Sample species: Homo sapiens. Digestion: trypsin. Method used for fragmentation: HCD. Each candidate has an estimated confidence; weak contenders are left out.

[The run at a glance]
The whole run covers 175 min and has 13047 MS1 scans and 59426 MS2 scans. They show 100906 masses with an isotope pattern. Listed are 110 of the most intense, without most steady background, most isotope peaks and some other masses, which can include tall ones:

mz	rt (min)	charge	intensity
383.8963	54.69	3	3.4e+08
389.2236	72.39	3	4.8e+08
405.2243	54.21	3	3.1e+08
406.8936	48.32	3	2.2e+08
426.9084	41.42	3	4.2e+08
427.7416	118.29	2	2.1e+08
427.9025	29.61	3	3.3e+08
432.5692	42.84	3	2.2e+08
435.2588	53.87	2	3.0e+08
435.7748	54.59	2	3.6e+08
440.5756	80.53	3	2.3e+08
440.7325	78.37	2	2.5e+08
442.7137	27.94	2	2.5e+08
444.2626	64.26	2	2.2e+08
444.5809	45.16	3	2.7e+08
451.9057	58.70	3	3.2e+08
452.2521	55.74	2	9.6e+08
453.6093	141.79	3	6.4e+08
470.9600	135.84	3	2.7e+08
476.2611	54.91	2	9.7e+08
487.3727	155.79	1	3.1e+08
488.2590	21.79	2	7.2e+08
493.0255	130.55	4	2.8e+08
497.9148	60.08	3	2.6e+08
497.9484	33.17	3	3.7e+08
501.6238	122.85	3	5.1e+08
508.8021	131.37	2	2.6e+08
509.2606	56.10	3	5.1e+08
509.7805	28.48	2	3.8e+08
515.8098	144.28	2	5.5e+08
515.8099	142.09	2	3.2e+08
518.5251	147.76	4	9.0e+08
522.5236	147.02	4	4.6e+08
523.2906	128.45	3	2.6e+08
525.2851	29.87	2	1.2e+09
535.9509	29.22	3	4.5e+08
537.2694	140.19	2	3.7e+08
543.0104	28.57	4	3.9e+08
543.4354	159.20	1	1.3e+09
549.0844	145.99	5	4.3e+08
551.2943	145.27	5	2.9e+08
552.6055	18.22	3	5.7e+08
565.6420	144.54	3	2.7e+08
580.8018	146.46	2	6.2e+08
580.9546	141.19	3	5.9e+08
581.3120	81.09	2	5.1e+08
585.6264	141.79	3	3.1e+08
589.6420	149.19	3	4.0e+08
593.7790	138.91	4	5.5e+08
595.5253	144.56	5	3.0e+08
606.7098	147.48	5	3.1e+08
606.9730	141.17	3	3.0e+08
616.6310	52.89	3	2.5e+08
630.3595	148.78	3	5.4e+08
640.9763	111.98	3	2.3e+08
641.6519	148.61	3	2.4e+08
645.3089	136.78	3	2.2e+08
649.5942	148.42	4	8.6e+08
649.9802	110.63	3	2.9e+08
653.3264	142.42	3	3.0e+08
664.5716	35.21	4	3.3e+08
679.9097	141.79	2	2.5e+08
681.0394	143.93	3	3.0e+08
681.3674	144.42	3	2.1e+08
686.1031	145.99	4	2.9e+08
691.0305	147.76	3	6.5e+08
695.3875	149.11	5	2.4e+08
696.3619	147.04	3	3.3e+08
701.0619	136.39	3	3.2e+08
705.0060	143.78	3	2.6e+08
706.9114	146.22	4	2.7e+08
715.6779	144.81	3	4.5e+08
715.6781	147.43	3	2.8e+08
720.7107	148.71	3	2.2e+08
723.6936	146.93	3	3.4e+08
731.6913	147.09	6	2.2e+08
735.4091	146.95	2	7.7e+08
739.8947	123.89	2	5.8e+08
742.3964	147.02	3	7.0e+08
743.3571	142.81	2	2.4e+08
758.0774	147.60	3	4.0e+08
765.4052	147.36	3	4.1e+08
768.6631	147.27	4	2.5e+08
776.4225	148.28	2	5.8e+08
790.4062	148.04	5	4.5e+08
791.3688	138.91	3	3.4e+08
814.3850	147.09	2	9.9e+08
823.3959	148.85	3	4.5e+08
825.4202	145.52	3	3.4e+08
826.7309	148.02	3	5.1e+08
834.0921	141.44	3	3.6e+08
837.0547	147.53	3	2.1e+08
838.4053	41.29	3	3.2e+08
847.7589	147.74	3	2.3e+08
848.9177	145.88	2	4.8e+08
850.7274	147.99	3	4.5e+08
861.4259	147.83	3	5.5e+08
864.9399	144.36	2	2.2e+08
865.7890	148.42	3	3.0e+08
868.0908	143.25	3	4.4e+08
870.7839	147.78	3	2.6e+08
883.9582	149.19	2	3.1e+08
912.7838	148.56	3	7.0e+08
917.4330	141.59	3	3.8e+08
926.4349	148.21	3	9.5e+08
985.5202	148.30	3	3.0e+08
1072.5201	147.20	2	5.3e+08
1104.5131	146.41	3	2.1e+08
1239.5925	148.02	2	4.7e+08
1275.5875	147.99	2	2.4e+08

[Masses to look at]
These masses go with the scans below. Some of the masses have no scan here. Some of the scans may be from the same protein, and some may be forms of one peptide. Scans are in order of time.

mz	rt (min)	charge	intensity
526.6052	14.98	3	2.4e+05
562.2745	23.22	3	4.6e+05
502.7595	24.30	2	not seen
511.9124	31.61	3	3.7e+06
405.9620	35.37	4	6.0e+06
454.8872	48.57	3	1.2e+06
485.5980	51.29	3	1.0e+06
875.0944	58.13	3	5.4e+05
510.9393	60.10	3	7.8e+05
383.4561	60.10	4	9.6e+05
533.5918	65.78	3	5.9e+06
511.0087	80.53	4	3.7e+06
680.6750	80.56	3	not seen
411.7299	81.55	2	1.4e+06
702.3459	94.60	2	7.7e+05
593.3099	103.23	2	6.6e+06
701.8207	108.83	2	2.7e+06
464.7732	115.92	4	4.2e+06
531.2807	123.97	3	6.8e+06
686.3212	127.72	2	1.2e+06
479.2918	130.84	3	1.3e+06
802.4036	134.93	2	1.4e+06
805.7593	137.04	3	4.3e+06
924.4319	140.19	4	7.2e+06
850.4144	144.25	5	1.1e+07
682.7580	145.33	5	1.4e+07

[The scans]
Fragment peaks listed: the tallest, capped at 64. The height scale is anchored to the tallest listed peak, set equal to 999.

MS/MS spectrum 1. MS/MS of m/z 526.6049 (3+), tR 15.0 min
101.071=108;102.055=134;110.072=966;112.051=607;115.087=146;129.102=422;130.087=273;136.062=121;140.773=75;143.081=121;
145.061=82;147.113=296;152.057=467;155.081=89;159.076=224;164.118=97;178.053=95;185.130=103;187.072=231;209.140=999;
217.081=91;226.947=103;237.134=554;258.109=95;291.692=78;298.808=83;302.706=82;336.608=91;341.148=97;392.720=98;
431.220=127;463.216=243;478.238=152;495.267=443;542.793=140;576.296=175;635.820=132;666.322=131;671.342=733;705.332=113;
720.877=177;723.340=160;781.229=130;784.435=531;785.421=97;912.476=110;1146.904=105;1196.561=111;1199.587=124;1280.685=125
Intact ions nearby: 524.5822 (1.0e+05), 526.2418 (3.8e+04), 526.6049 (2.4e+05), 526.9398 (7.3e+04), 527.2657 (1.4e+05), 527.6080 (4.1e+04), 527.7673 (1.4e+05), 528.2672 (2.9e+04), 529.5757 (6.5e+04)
Proposed peptides:
* HVAADTAQPRPTGEK [99%]
Protein: PDZ domain-containing protein 2 (PDZD2, O15018)
Assigned peaks: immonium Q 101.071, immonium E 102.055, immonium H 110.072, int. AA-28 115.087, y(1)-18 129.102, y(1)-17 130.087, int. AA 143.081, y(1) 147.113, int. TG 159.076, int. AD 187.072, a(2) 209.140, int. DT 217.081, b(2) 237.134, int. AAD 258.109, y(7)(2+) 392.720, y(10)(2+) 542.793, y(12)(2+) 635.820, b(7) 666.322, y(13)(2+) 671.342, y(14)(2+) 720.877, y(7) 784.435, y(11) 1199.587

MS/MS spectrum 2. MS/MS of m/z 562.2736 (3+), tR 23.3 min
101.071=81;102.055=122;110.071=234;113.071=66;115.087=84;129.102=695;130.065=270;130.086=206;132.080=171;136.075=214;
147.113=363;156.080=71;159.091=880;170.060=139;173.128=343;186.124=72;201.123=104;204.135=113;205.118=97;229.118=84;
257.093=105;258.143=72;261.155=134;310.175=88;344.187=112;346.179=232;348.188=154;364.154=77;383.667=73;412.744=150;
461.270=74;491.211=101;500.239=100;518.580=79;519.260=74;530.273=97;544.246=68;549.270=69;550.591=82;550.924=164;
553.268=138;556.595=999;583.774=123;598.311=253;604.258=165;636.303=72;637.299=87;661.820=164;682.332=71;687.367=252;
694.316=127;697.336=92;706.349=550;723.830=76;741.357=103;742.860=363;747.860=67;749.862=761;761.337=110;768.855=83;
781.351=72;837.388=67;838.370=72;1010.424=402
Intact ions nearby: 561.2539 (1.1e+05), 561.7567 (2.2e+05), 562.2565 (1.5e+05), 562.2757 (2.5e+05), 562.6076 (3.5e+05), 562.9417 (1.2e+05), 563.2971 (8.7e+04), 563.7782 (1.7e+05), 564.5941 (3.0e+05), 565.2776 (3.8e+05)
Proposed peptides:
* WSSEHRSQPELSGGK [99%]
Protein: PEX5-related protein (PEX5L, Q8IYB4)
Assigned peaks: immonium Q 101.071, immonium E 102.055, immonium H 110.071, y(1)-18 129.102, y(1)-17 130.086, y(1) 147.113, immonium W 159.091, int. LS-28 173.128, y(2)-18 186.124, int. LS 201.123, y(2) 204.135, int. LSG 258.143, y(3) 261.155, y(7)(2+) 344.187, y(4) 348.188, b(6)-17(2+) 383.667, y(5) 461.270, b(8)-17(2+) 491.211, precursor-17(3+) 556.595, y(11)(2+) 598.311, b(10)-17(2+) 604.258, y(7) 687.367, y(13)(2+) 706.349, y(14)(2+) 749.862, b(14)-17(2+) 761.337

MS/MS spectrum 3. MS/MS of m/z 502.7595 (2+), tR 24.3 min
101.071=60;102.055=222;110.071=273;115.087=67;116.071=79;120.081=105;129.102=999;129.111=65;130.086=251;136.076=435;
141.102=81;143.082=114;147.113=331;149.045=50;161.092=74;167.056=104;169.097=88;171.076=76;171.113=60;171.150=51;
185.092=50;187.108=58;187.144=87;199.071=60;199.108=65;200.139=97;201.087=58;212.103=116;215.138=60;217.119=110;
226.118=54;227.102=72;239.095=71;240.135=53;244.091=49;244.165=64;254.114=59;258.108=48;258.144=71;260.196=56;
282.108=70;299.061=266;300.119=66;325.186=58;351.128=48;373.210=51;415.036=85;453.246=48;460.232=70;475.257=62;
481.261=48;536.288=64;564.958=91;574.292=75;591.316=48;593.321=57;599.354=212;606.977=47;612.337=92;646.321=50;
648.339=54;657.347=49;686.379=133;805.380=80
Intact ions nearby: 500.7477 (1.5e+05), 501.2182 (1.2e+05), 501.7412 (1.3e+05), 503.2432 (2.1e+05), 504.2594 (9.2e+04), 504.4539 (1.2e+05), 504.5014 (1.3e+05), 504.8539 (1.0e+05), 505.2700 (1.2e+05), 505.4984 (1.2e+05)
Proposed peptides:
* KADSAGDRGK [35%]
Protein: U3 small nucleolar RNA-interacting protein 2 (RRP9, O43818), if the peptide is right
Assigned peaks: y(1)-18 129.102, y(1)-17 130.086, y(1) 147.113, y(2)-17 187.108, b(2) 200.139, y(4) 475.257, y(8) 805.380

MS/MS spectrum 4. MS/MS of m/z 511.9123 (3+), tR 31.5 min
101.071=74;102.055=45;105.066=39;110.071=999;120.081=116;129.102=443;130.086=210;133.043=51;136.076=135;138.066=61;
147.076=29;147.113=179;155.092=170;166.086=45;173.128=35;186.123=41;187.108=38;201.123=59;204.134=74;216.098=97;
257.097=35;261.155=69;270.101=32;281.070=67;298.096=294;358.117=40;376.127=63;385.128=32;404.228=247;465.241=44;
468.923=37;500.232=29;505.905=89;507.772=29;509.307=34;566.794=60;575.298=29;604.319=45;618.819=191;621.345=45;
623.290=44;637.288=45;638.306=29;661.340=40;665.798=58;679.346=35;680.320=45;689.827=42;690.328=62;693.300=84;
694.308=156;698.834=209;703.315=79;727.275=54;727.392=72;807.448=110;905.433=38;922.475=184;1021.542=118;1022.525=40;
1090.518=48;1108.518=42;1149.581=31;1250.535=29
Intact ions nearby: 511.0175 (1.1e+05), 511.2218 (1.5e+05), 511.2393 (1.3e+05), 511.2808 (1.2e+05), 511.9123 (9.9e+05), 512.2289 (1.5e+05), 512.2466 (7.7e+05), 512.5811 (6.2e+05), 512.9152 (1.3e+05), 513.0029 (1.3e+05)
Proposed peptides:
* HC[+57.0215]SQVDSVRGFGGK [99%]
Protein: Src substrate cortactin (CTTN, Q14247)
Assigned peaks: immonium Q 101.071, immonium H 110.071, immonium F 120.081, y(1)-18 129.102, y(1)-17 130.086, immonium C(cam) 133.043, y(1) 147.113, y(2)-18 186.123, y(2)-17 187.108, y(2) 204.134, int. SQ 216.098, b(4)(2+) 257.097, y(3) 261.155, a(2) 270.101, b(2) 298.096, int. C[+57.0215]SQ-18 358.117, int. C[+57.0215]SQ 376.127, b(3) 385.128, y(8)(2+) 404.228, y(5) 465.241, precursor-18(3+) 505.905, y(11)-17(2+) 566.794, y(11)(2+) 575.298, y(6)-17 604.319, y(12)(2+) 618.819, y(6) 621.345, b(11)(2+) 637.288, b(12)(2+) 665.798, y(13)-18(2+) 689.827, y(13)-17(2+) 690.328, b(13)(2+) 694.308, y(13)(2+) 698.834, b(6) 727.275, y(8) 807.448, y(9)-17 905.433, y(9) 922.475, y(10) 1021.542

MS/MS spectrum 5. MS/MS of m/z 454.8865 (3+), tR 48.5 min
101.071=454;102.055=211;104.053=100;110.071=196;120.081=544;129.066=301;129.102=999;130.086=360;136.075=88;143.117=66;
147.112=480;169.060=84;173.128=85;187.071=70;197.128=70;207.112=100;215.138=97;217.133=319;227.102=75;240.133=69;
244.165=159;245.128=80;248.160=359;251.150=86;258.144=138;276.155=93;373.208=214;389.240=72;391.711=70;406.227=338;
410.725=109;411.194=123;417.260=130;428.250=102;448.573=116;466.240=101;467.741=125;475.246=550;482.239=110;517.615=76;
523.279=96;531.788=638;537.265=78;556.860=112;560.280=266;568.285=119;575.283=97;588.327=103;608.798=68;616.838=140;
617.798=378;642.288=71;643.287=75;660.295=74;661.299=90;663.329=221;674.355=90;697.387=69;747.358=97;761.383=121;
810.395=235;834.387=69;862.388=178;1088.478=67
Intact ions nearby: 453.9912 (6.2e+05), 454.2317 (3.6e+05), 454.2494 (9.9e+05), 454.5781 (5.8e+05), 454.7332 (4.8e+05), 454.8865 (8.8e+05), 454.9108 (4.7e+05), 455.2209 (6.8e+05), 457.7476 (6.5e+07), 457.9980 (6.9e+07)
Proposed peptides:
* GADGVMRTMAPEK [95%]
Protein: Clathrin coat assembly protein AP180 (SNAP91, O60641)
Assigned peaks: a(2) 101.071, immonium E 102.055, immonium M 104.053, b(2) 129.066, y(1)-18 129.102, y(1)-17 130.086, y(1) 147.112, y(2)-18 258.144, y(2) 276.155, y(3) 373.208, y(8)(2+) 482.239, y(10)(2+) 560.280, y(5) 575.283, y(11)-18(2+) 608.798, y(11)(2+) 617.798

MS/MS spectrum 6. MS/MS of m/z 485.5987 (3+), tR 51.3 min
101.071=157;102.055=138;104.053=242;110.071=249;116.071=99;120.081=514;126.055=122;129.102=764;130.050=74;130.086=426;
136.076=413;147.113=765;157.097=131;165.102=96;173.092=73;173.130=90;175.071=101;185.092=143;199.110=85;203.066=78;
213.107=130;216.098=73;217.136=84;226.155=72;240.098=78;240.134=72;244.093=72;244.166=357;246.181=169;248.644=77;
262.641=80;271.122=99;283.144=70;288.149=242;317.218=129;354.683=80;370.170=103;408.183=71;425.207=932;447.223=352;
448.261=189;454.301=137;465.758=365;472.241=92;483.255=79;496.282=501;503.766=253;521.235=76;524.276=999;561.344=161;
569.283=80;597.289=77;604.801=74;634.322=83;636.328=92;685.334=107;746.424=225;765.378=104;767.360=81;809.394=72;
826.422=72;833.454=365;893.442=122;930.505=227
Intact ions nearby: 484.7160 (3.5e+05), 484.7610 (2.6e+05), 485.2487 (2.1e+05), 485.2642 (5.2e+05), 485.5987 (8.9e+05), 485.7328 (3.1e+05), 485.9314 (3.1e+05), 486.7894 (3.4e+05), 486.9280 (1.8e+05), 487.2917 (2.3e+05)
Proposed peptides:
* MRHVPSGQIMAVK isolated at M+1 [99%]
Protein: Dual specificity mitogen-activated protein kinase kinase 6 (MAP2K6, P52564)
Assigned peaks: immonium Q 101.071, immonium M 104.053, immonium H 110.071, y(1)-18 129.102, y(1)-17 130.086, y(1) 147.113, int. PS-28 157.097, int. PS 185.092, b(3)(2+) 213.107, y(2) 246.181, b(4)(2+) 262.641, b(2)-17 271.122, b(2) 288.149, y(3) 317.218, b(6)(2+) 354.683, int. PSGQ 370.170, b(3)-17 408.183, b(3) 425.207, b(8)(2+) 447.223, y(4) 448.261, y(9)(2+) 465.758, int. PSGQI 483.255, a(4) 496.282, b(9)(2+) 503.766, b(4) 524.276, y(5) 561.344, b(10)(2+) 569.283, b(11)(2+) 604.801, y(7) 746.424, b(7) 765.378, y(8) 833.454, b(8) 893.442, y(9) 930.505

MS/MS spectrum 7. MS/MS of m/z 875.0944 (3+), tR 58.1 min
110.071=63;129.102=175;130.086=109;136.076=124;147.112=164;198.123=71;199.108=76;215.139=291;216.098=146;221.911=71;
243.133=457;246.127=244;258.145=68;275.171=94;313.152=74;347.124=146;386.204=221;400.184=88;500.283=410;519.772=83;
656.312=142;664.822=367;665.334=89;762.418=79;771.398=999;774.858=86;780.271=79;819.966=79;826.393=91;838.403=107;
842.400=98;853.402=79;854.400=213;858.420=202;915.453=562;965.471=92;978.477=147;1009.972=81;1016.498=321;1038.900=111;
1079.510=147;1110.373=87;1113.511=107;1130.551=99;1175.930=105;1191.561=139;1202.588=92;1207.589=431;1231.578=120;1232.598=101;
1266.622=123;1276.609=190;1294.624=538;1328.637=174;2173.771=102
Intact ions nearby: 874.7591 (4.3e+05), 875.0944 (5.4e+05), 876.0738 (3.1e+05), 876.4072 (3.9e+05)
Proposed peptides:
* LEYTVRTDTQSPTNTGSPSSPQQK isolated at M+1 [99%]
Protein: PDZ domain-containing protein 2 (PDZD2, O15018)
Assigned peaks: y(1)-18 129.102, y(1)-17 130.086, immonium Y 136.076, y(1) 147.112, int. PT 199.108, a(2) 215.139, int. QS 216.098, b(2) 243.133, y(2)-17 258.145, y(2) 275.171, int. QSP 313.152, y(7)(2+) 386.204, int. SPTN 400.184, y(4) 500.283, y(13)-17(2+) 656.312, y(13)(2+) 664.822, b(6) 762.418, y(7) 771.398, b(15)(2+) 854.400, y(8) 858.420, y(9) 915.453, b(8) 978.477, b(19)-17(2+) 1009.972, y(10) 1016.498, y(11)-17 1113.511, y(11) 1130.551, b(10) 1207.589, y(12) 1231.578, a(11) 1266.622, b(11)-18 1276.609, b(11) 1294.624, y(13) 1328.637

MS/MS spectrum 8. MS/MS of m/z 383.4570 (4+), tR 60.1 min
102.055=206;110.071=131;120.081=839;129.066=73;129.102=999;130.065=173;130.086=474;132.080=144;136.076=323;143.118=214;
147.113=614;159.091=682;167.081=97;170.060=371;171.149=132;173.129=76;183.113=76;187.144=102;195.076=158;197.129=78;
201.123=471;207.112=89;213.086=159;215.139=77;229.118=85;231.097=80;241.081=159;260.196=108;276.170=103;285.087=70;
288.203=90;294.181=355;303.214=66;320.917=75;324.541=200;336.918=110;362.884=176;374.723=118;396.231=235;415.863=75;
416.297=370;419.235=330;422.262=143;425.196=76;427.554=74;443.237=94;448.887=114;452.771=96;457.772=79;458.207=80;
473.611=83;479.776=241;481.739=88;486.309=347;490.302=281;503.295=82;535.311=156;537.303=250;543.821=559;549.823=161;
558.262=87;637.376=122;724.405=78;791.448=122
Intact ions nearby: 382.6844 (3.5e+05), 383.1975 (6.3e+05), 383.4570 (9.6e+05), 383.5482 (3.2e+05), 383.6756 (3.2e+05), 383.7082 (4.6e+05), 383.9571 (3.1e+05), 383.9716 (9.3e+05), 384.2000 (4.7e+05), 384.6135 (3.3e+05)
Proposed peptides:
* EEWDARQSIIRK [99%]
Protein: ADP-ribosylation factor-like protein 6-interacting protein 4 (ARL6IP4, Q66PJ3)
Assigned peaks: a(1) 102.055, y(1)-18 129.102, y(1)-17 130.086, y(1) 147.113, immonium W 159.091, a(2) 231.097, b(2)-18 241.081, y(2) 303.214, y(8)(3+) 324.541, y(9)(3+) 362.884, y(3) 416.297, int. ARQS 443.237, y(8)(2+) 486.309, y(9)-17(2+) 535.311, y(9)(2+) 543.821, b(9)(2+) 558.262

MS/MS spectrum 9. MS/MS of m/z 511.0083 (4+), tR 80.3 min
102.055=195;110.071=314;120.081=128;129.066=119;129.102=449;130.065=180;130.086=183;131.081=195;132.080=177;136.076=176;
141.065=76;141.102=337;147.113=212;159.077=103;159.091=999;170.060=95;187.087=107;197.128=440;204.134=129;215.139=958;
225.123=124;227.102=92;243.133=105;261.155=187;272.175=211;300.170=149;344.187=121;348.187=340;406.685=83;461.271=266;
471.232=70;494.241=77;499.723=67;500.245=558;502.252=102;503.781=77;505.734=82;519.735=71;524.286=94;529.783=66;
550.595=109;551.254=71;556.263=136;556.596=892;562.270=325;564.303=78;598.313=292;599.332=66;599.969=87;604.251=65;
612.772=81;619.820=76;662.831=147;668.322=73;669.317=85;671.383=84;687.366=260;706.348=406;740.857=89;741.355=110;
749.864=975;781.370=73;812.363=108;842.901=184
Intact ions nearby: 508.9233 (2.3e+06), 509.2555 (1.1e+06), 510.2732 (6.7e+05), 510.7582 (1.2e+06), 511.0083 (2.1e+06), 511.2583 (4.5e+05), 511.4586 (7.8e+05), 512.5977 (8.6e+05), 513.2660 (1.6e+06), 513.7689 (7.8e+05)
Proposed peptides:
* ELLWSSEHRSQPELSGGK isolated at M+1 [99%]
Protein: PEX5-related protein (PEX5L, Q8IYB4)
Assigned peaks: a(1) 102.055, immonium H 110.071, y(1)-18 129.102, y(1)-17 130.086, y(3)(2+) 131.081, y(1) 147.113, immonium W 159.091, y(2) 204.134, a(2) 215.139, b(2)-18 225.123, int. PE 227.102, b(2) 243.133, y(3) 261.155, int. LW-28 272.175, int. LW 300.170, y(7)(2+) 344.187, y(4) 348.187, y(5) 461.271, y(13)(3+) 471.232, y(14)(3+) 500.245, b(4)-18 524.286, y(10)(2+) 529.783, y(15)(3+) 562.270, y(11)(2+) 598.313, y(16)(3+) 599.969, y(12)(2+) 662.831, b(11)-18(2+) 668.322, y(7) 687.366, y(13)(2+) 706.348, y(14)-18(2+) 740.857, y(14)-17(2+) 741.355, y(14)(2+) 749.864, b(13)-18(2+) 781.370, y(15)(2+) 842.901

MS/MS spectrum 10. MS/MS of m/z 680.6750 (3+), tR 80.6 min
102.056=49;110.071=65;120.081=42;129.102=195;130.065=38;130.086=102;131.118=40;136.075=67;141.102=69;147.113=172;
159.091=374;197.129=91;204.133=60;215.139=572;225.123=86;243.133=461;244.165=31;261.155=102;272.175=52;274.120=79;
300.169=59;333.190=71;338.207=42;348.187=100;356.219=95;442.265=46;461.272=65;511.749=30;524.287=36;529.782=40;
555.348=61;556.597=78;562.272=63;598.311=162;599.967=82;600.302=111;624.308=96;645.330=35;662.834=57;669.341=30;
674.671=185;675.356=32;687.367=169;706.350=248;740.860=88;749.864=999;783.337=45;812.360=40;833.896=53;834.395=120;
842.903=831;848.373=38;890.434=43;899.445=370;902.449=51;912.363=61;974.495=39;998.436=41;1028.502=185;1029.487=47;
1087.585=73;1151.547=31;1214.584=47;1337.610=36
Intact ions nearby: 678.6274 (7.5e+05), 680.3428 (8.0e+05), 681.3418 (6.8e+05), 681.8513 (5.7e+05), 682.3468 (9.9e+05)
Against scan 2, the neutral mass is about 355.20 Da heavier. The peaks in common include that scan's y(2), y(3), y(4), y(5), y(7), y(11)(2+), y(13)(2+) and y(14)(2+).
Proposed peptides:
* ELLWSSEHRSQPELSGGK [99%]
Protein: PEX5-related protein (PEX5L, Q8IYB4)
Assigned peaks: a(1) 102.056, immonium H 110.071, y(1)-18 129.102, y(1)-17 130.086, y(1) 147.113, immonium W 159.091, y(2) 204.133, a(2) 215.139, b(2)-18 225.123, b(2) 243.133, y(3) 261.155, int. LW-28 272.175, int. WS 274.120, int. LW 300.169, b(3)-18 338.207, y(4) 348.187, b(3) 356.219, y(5) 461.272, b(4)-18 524.287, y(10)(2+) 529.782, y(15)(3+) 562.272, y(11)(2+) 598.311, y(16)(3+) 599.967, y(16)(3+) iso1 600.302, y(12)(2+) 662.834, precursor-18(3+) 674.671, y(7) 687.367, y(13)(2+) 706.350, y(14)-18(2+) 740.860, y(14)(2+) 749.864, y(15)-18(2+) 833.896, y(15)-17(2+) 834.395, y(15)(2+) 842.903, b(15)(2+) 890.434, y(16)(2+) 899.445, y(9) 902.449

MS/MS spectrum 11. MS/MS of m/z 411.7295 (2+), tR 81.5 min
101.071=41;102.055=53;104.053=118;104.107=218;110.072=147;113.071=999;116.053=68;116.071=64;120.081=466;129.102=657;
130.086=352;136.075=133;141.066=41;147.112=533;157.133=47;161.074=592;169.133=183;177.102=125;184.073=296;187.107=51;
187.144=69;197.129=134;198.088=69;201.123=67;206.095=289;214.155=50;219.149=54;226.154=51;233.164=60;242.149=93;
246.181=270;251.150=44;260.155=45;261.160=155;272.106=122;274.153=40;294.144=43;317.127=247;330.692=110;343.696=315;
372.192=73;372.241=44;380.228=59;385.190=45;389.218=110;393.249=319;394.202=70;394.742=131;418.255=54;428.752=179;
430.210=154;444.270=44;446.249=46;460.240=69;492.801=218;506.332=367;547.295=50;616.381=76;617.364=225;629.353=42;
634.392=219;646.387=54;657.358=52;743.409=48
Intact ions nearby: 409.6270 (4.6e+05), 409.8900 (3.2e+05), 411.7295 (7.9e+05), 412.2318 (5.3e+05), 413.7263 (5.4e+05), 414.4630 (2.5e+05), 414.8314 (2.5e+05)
Proposed peptides:
* QMGIFVK [90%]
Protein: PDZ domain-containing protein 2 (PDZD2, O15018)
Assigned peaks: a(1) 101.071, immonium M 104.053, immonium F 120.081, y(1)-18 129.102, y(1)-17 130.086, y(1) 147.112, y(2) 246.181, b(3) 317.127, y(3) 393.249, b(4) 430.210, y(4) 506.332

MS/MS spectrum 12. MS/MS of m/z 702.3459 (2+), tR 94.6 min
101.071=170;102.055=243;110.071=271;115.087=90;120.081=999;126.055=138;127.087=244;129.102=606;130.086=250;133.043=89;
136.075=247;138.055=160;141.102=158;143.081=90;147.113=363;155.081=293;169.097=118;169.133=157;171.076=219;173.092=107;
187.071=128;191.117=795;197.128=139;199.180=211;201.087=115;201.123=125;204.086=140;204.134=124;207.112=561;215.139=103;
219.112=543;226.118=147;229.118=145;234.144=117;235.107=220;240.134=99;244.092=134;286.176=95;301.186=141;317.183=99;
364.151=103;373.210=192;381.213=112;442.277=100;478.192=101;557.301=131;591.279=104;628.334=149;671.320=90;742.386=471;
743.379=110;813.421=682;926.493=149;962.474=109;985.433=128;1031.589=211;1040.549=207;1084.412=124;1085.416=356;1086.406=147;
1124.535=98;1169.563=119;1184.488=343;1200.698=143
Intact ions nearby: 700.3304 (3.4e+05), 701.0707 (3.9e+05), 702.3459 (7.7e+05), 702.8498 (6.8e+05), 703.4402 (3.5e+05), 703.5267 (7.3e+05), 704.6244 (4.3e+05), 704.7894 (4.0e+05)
Proposed peptides:
* SFENLANADRPVA [99%]
Protein: PDZ domain-containing protein 2 (PDZD2, O15018)
Assigned peaks: immonium E 102.055, immonium F 120.081, a(2) 207.112, b(2) 235.107, y(3) 286.176, b(3) 364.151, y(4) 442.277, b(4) 478.192, y(5) 557.301, b(5) 591.279, y(6) 628.334, y(7) 742.386, y(8) 813.421, y(9) 926.493, y(10) 1040.549

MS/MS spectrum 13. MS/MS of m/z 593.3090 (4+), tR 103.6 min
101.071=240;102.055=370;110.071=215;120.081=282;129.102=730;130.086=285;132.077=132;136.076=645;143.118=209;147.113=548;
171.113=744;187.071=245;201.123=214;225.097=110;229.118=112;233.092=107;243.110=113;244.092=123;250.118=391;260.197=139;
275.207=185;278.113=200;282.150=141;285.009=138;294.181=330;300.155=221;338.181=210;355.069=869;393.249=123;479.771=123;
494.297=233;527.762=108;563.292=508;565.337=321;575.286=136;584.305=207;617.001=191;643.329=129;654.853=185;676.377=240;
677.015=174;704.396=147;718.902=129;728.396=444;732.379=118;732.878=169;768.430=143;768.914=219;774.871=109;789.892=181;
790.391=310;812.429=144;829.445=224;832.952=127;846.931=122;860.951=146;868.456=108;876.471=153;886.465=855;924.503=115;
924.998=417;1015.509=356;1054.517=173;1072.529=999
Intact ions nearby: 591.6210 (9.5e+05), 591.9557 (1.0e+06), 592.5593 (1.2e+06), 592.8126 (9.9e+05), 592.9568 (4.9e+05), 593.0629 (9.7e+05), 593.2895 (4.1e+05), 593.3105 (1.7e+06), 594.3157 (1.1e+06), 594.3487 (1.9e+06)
Proposed peptides:
* HSLPQLLDSSSASQ[+0.9840]EYHIVKK isolated at M+2 [65%]
* HSLPQLLDSSSASQEYHIVKK isolated at M+3 [25%]
The 1 Da shift has two readings: isotope or deamidation.
Protein: PDZ domain-containing protein 2 (PDZD2, O15018)
Assigned peaks, assuming the first: immonium Q 101.071, immonium E 102.055, immonium H 110.071, y(1)-18 129.102, y(1)-17 130.086, immonium Y 136.076, y(1) 147.113, b(2) 225.097, y(2) 275.207, b(5)(2+) 282.150, b(3) 338.181, b(5) 563.292, b(6) 676.377, y(14)(2+) 790.391, y(15)(2+) 846.931

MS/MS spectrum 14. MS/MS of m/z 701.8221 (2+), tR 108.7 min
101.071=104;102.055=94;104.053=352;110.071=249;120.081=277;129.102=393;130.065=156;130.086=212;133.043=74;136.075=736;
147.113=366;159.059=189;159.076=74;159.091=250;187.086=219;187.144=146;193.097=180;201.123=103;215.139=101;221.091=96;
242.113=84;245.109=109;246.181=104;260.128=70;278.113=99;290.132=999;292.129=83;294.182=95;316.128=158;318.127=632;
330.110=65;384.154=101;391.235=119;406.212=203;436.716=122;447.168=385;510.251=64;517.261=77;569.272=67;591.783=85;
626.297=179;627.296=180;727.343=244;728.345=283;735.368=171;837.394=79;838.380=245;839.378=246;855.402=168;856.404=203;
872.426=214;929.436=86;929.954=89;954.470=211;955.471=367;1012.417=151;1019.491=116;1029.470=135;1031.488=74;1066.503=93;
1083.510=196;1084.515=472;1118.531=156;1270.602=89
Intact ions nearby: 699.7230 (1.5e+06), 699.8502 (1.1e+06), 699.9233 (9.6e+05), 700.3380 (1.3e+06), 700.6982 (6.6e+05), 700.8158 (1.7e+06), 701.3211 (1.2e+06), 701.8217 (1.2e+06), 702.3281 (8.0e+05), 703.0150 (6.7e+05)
Proposed peptides:
* GYYFHTENPFK [99%]
Protein: PEX5-related protein (PEX5L, Q8IYB4)
Assigned peaks: immonium E 102.055, immonium H 110.071, immonium F 120.081, y(1)-18 129.102, y(1)-17 130.086, immonium Y 136.075, y(1) 147.113, a(2) 193.097, b(2) 221.091, y(2) 294.182, b(3) 384.154, y(3) 391.235, y(7)(2+) 436.716, y(8)(2+) 510.251, y(9)(2+) 591.783, y(6) 735.368, y(7)-17 855.402, y(7) 872.426, b(8) 1012.417, y(8) 1019.491

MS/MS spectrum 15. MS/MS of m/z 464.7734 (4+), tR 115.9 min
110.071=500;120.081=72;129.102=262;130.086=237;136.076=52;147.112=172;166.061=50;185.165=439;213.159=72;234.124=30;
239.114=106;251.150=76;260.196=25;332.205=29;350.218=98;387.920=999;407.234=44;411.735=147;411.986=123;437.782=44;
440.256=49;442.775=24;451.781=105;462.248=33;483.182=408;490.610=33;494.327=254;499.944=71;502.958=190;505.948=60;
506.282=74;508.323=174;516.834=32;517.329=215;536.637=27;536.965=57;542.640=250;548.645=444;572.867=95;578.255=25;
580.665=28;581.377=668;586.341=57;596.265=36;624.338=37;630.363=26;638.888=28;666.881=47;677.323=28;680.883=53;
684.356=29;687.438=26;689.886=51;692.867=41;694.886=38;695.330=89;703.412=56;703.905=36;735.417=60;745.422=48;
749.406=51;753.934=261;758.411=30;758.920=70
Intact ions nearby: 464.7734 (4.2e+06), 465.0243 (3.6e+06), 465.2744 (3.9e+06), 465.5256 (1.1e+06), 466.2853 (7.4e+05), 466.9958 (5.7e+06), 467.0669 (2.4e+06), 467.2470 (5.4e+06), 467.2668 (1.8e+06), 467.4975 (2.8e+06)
Proposed peptides:
* VIHTEDYRLRLISLK [99%]
Protein: Tyrosine-protein phosphatase non-receptor type 5 (PTPN5, P54829)
Assigned peaks: immonium H 110.071, y(1)-18 129.102, y(1)-17 130.086, immonium Y 136.076, y(1) 147.112, a(2) 185.165, b(2) 213.159, int. HT 239.114, int. IH 251.150, y(2) 260.196, b(3)-18 332.205, b(3) 350.218, y(9)(3+) 387.920, y(13)(4+) 411.735, y(13)(4+) iso1 411.986, int. HTED 483.182, y(12)(3+) 502.958, y(13)(3+) 548.645, y(9)-17(2+) 572.867, y(9)(2+) 581.377, y(14)(3+) 586.341, y(10)(2+) 638.888, b(6)-18 677.323, b(11)-18(2+) 689.886, b(6) 695.330, y(11)(2+) 703.412, y(12)-17(2+) 745.422, y(12)(2+) 753.934

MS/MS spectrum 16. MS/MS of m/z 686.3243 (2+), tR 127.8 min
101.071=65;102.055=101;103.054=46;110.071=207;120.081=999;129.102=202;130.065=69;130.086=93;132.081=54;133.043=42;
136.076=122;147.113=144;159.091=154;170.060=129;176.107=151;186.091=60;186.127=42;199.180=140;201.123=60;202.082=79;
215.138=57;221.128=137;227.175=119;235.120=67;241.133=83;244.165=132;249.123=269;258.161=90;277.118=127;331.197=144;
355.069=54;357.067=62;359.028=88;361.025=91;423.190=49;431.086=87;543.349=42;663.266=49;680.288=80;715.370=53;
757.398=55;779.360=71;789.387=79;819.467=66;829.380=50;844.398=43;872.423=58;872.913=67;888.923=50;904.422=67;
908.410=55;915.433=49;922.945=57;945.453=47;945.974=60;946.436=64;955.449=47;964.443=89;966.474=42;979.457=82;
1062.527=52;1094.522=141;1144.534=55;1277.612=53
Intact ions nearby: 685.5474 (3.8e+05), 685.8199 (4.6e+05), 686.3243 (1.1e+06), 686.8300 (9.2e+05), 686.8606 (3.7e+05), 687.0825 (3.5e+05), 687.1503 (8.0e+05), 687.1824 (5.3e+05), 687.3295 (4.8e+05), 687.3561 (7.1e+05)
Proposed peptides: not identified

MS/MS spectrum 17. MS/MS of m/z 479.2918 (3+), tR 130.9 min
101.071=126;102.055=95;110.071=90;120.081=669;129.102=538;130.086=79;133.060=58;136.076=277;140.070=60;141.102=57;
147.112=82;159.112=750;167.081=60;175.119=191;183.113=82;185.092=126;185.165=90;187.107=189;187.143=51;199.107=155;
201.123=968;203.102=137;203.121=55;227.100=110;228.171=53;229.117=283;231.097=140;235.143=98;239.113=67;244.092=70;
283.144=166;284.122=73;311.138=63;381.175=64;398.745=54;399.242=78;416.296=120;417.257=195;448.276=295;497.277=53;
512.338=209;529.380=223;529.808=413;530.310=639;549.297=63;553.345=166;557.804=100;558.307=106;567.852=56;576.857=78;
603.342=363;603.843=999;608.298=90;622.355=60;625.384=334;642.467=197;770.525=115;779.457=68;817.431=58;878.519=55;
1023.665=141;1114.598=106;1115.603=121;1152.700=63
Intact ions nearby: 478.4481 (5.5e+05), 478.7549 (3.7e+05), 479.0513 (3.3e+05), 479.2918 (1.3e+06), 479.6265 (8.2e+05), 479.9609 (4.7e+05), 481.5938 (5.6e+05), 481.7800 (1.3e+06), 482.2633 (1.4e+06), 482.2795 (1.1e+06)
Proposed peptides:
* SVPEGPVQLLIRK [99%]
Protein: PDZ domain-containing protein 2 (PDZD2, O15018)
Assigned peaks: immonium Q 101.071, immonium E 102.055, y(1)-18 129.102, y(1)-17 130.086, y(1) 147.112, a(2) 159.112, b(2) 187.107, int. PEG 284.122, int. PEGP 381.175, y(3) 416.296, y(11)(3+) 417.257, y(9)(2+) 512.338, y(4) 529.380, y(10)-18(2+) 567.852, y(10)(2+) 576.857, y(11)(2+) 625.384, y(5) 642.467, y(6) 770.525, y(9) 1023.665, y(10) 1152.700

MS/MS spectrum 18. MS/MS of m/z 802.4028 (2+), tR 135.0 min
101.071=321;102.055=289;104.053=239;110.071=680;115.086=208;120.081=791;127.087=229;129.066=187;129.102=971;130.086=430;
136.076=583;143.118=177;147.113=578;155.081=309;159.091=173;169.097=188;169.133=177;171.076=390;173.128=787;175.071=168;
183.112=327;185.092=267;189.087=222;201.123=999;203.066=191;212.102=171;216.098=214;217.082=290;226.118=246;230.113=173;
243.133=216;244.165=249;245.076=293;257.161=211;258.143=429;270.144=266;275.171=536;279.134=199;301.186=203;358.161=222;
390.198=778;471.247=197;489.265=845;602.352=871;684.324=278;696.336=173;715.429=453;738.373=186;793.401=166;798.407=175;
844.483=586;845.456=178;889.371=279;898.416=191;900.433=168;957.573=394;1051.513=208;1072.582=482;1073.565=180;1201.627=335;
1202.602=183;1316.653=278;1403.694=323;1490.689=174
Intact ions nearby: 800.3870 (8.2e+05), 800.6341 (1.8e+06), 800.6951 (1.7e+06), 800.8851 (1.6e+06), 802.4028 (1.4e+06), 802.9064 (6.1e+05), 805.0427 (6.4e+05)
Proposed peptides:
* LSSDEDLEIIVDQK [99%]
Protein: PEX5-related protein (PEX5L, Q8IYB4)
Assigned peaks: immonium Q 101.071, immonium E 102.055, y(1)-18 129.102, y(1)-17 130.086, y(1) 147.113, a(2) 173.128, int. SS 175.071, b(2)-18 183.112, b(2) 201.123, int. SD 203.066, int. DE-28 217.082, int. LE 243.133, int. DE 245.076, y(2)-18 257.161, y(2)-17 258.143, b(3)-18 270.144, y(2) 275.171, int. EDL 358.161, y(3) 390.198, int. DLEI 471.247, y(4) 489.265, y(5) 602.352, y(6) 715.429, precursor-18(2+) 793.401, y(7) 844.483, b(8) 889.371, y(8) 957.573, y(9) 1072.582, y(10) 1201.627, y(11) 1316.653, y(12) 1403.694

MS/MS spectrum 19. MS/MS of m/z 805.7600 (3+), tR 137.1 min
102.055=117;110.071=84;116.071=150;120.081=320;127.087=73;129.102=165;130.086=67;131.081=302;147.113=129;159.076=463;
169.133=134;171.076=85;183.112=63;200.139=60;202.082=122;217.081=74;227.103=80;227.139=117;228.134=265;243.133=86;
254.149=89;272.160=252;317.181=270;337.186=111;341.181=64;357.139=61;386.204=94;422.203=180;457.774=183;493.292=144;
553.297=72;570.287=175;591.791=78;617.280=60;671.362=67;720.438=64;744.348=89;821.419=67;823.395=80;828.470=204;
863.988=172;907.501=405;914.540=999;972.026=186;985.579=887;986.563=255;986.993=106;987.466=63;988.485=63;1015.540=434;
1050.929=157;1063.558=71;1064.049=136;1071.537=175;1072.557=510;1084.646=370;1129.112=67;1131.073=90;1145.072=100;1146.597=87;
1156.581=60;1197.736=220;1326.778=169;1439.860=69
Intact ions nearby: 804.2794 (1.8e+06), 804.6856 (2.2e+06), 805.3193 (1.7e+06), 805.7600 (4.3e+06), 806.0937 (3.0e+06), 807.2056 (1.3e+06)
Proposed peptides:
* SALNSESASELELVAPTQARLTK [99%]
Protein: PEX5-related protein (PEX5L, Q8IYB4)
Assigned peaks: immonium E 102.055, y(2)-17(2+) 116.071, y(1)-18 129.102, y(1)-17 130.086, a(2) 131.081, y(1) 147.113, b(2) 159.076, int. LN-28 200.139, int. NS 202.082, int. SE 217.081, int. LN 228.134, int. EL 243.133, b(3)-18 254.149, b(3) 272.160, b(4) 386.204, y(8)(2+) 457.774, y(9)(2+) 493.292, y(13)(2+) 720.438, y(15)(2+) 828.470, y(16)(2+) 863.988, y(17)(2+) 907.501, y(8) 914.540, y(18)(2+) 972.026, y(9) 985.579, y(19)(2+) 1015.540, y(20)-18(2+) 1063.558, y(20)-17(2+) 1064.049, y(20)(2+) 1072.557, y(10) 1084.646, y(21)(2+) 1129.112, y(11) 1197.736, y(12) 1326.778, y(13) 1439.860

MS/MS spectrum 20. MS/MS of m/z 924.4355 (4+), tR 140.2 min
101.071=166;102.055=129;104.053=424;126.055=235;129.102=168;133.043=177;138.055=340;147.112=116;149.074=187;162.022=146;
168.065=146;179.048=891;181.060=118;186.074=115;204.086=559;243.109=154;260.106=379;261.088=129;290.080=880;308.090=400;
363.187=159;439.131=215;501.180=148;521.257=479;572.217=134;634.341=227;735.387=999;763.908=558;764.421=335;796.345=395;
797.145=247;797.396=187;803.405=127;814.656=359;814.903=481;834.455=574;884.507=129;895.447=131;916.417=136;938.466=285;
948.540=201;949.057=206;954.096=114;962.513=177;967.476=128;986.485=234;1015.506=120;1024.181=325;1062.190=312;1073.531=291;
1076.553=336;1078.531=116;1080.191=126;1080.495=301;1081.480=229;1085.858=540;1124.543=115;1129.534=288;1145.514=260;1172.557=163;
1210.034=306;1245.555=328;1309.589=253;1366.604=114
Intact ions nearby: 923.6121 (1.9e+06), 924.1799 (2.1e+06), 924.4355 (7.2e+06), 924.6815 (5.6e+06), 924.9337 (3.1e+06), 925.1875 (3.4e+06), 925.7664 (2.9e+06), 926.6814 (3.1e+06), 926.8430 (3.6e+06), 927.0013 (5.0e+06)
Proposed peptides:
* MQAEWEEMARRNWISENQEAQNQVTISASEK isolated at M+1 [90%]
Protein: PEX5-related protein (PEX5L, Q8IYB4)
Assigned peaks: immonium Q 101.071, immonium E 102.055, immonium M 104.053, y(1)-18 129.102, y(1) 147.112, b(2) 260.106, y(3) 363.187, y(5) 521.257, y(6) 634.341, y(7) 735.387, y(15)-18(2+) 814.903, y(8) 834.455, b(14)(2+) 916.417, b(23)(3+) 954.096, y(9) 962.513, y(10) 1076.553, b(17)(2+) 1081.480, y(20)-18(2+) 1129.534, b(18)(2+) 1145.514, b(19)(2+) 1210.034, b(20)(2+) 1245.555, b(21)(2+) 1309.589, b(22)(2+) 1366.604

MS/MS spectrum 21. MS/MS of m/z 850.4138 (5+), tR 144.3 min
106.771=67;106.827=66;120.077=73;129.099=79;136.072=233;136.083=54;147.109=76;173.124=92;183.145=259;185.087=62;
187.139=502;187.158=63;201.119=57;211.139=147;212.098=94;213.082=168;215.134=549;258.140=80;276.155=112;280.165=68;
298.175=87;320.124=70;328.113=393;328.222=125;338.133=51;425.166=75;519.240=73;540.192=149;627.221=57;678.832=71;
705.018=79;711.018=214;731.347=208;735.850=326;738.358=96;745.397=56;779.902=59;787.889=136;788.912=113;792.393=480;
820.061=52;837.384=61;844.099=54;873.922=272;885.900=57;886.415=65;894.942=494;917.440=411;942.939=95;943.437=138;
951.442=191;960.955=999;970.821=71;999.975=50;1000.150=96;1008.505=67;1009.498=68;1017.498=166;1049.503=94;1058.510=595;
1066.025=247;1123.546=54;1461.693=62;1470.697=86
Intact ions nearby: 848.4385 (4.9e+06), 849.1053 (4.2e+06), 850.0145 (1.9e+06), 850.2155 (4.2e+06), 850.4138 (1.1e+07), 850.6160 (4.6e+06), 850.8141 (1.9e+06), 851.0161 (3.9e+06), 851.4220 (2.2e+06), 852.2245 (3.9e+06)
Proposed peptides:
* TILPNPHSRVC[+57.0215]LTSPDPDDPLSSYINANYIRGYGGEEK isolated at M+2 [90%]
Protein: Tyrosine-protein phosphatase non-receptor type 5 (PTPN5, P54829)
Assigned peaks: y(2) 276.155, int. PLS-18 280.165, int. PLS 298.175, int. SSY-18 320.124, int. DPD 328.113, b(3) 328.222, int. SSY 338.133, int. PDPD 425.166, y(5) 519.240, int. PDPDD 540.192, y(12)(2+) 678.832, y(19)(3+) 711.018, y(13)(2+) 735.850, b(20)(3+) 738.358, b(13)(2+) 745.397, b(14)-18(2+) 779.902, b(14)(2+) 788.912, y(14)(2+) 792.393, y(22)(3+) 820.061, y(15)(2+) 873.922, y(16)(2+) 917.440, y(17)(2+) 960.955, y(9) 1008.505, y(18)(2+) 1017.498, b(19)-18(2+) 1049.503, b(19)(2+) 1058.510, y(19)(2+) 1066.025, y(20)(2+) 1123.546, y(13) 1470.697

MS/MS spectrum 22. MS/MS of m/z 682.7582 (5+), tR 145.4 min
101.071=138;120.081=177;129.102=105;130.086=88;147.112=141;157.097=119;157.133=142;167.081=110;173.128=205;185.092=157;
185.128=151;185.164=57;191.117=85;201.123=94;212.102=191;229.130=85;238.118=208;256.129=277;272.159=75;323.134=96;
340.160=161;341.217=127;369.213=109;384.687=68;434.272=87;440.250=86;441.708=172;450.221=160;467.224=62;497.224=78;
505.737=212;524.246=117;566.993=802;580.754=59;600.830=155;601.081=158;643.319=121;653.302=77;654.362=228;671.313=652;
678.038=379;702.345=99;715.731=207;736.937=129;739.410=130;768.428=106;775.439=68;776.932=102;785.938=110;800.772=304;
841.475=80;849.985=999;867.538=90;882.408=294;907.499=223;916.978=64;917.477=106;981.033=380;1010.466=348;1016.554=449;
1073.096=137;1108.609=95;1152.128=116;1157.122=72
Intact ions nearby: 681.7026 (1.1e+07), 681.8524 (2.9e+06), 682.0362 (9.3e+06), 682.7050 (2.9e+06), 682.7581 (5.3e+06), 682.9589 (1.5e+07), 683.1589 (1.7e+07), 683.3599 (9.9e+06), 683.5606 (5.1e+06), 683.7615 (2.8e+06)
Proposed peptides:
* TVEHGFPNQPSALAFDPELRIMAIGTRSGAVK [99%]
Protein: Lethal(2) giant larvae protein homolog 1 (LLGL1, Q15334)
Assigned peaks: immonium Q 101.071, immonium F 120.081, y(1)-18 129.102, y(1)-17 130.086, y(1) 147.112, int. PS-28 157.097, int. AL-28 157.133, int. PS-18 167.081, a(2) 173.128, int. PS 185.092, int. AL 185.128, b(2) 201.123, int. PN 212.102, int. PSA-18 238.118, int. PSA 256.129, int. SAL 272.159, int. PNQ 340.160, int. PSAL 369.213, b(7)(2+) 384.687, int. PSALA 440.250, b(8)(2+) 441.708, b(4) 467.224, b(9)-17(2+) 497.224, b(9)(2+) 505.737, b(5) 524.246, y(16)(3+) 566.993, a(6) 643.319, b(6)-18 653.302, y(18)(3+) 654.362, b(6) 671.313, y(19)(3+) 678.038, y(20)(3+) 715.731, y(14)(2+) 736.937, y(21)(3+) 739.410, y(22)(3+) 768.428, y(8) 775.439, y(23)(3+) 800.772, y(16)-17(2+) 841.475, y(16)(2+) 849.985, b(8) 882.408, y(17)(2+) 907.499, y(18)(2+) 981.033, b(9) 1010.466, y(19)(2+) 1016.554, y(20)(2+) 1073.096, y(21)(2+) 1108.609, y(22)(2+) 1152.128

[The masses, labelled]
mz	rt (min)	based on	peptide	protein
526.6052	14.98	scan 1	HVAADTAQPRPTGEK	PDZD2
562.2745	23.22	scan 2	WSSEHRSQPELSGGK	PEX5L
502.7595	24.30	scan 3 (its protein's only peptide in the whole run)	KADSAGDRGK (only a guess)	RRP9, if the peptide is right (rests on one peptide)
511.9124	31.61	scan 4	HC[+57.0215]SQVDSVRGFGGK	CTTN
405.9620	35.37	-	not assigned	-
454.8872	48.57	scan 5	GADGVMRTMAPEK	SNAP91
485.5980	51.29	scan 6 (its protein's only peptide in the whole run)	MRHVPSGQIMAVK isolated at M+1	MAP2K6 (rests on one peptide)
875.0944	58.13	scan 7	LEYTVRTDTQSPTNTGSPSSPQQK isolated at M+1	PDZD2
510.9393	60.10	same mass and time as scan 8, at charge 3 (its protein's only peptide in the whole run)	EEWDARQSIIRK	ARL6IP4 (rests on one peptide)
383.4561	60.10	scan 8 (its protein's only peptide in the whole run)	EEWDARQSIIRK	ARL6IP4 (rests on one peptide)
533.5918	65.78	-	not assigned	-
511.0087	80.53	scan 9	ELLWSSEHRSQPELSGGK isolated at M+1	PEX5L
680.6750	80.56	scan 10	ELLWSSEHRSQPELSGGK	PEX5L
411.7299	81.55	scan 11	QMGIFVK	PDZD2
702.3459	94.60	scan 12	SFENLANADRPVA	PDZD2
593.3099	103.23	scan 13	HSLPQLLDSSSASQ[+0.9840]EYHIVKK isolated at M+2 (uncertain)	PDZD2
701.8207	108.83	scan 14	GYYFHTENPFK	PEX5L
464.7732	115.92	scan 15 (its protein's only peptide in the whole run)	VIHTEDYRLRLISLK	PTPN5 (rests on one peptide)
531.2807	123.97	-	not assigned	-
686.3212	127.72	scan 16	not assigned	-
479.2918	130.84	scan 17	SVPEGPVQLLIRK	PDZD2
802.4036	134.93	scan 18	LSSDEDLEIIVDQK	PEX5L
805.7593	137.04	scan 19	SALNSESASELELVAPTQARLTK	PEX5L
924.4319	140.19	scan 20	MQAEWEEMARRNWISENQEAQNQVTISASEK isolated at M+1	PEX5L
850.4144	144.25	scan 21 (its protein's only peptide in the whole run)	TILPNPHSRVC[+57.0215]LTSPDPDDPLSSYINANYIRGYGGEEK isolated at M+2	PTPN5 (rests on one peptide)
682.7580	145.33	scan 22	TVEHGFPNQPSALAFDPELRIMAIGTRSGAVK	LLGL1

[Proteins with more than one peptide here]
- Scans 1, 7, 11, 12, 13 and 17: 6 peptides of PDZ domain-containing protein 2 (PDZD2, O15018). These scans cover residues 542-562, 611-617, 1087-1110, 2060-2074, 2341-2353 and 2822-2834 of its 2839 residues.
- Scans 2, 9, 10, 14, 18, 19 and 20: 6 peptides of PEX5-related protein (PEX5L, Q8IYB4). These scans cover residues 17-30, 207-247 and 283-324 of its 626 residues.
- Scans 15 and 21: 2 peptides of Tyrosine-protein phosphatase non-receptor type 5 (PTPN5, P54829). These scans cover residues 330-367 and 429-443 of its 565 residues.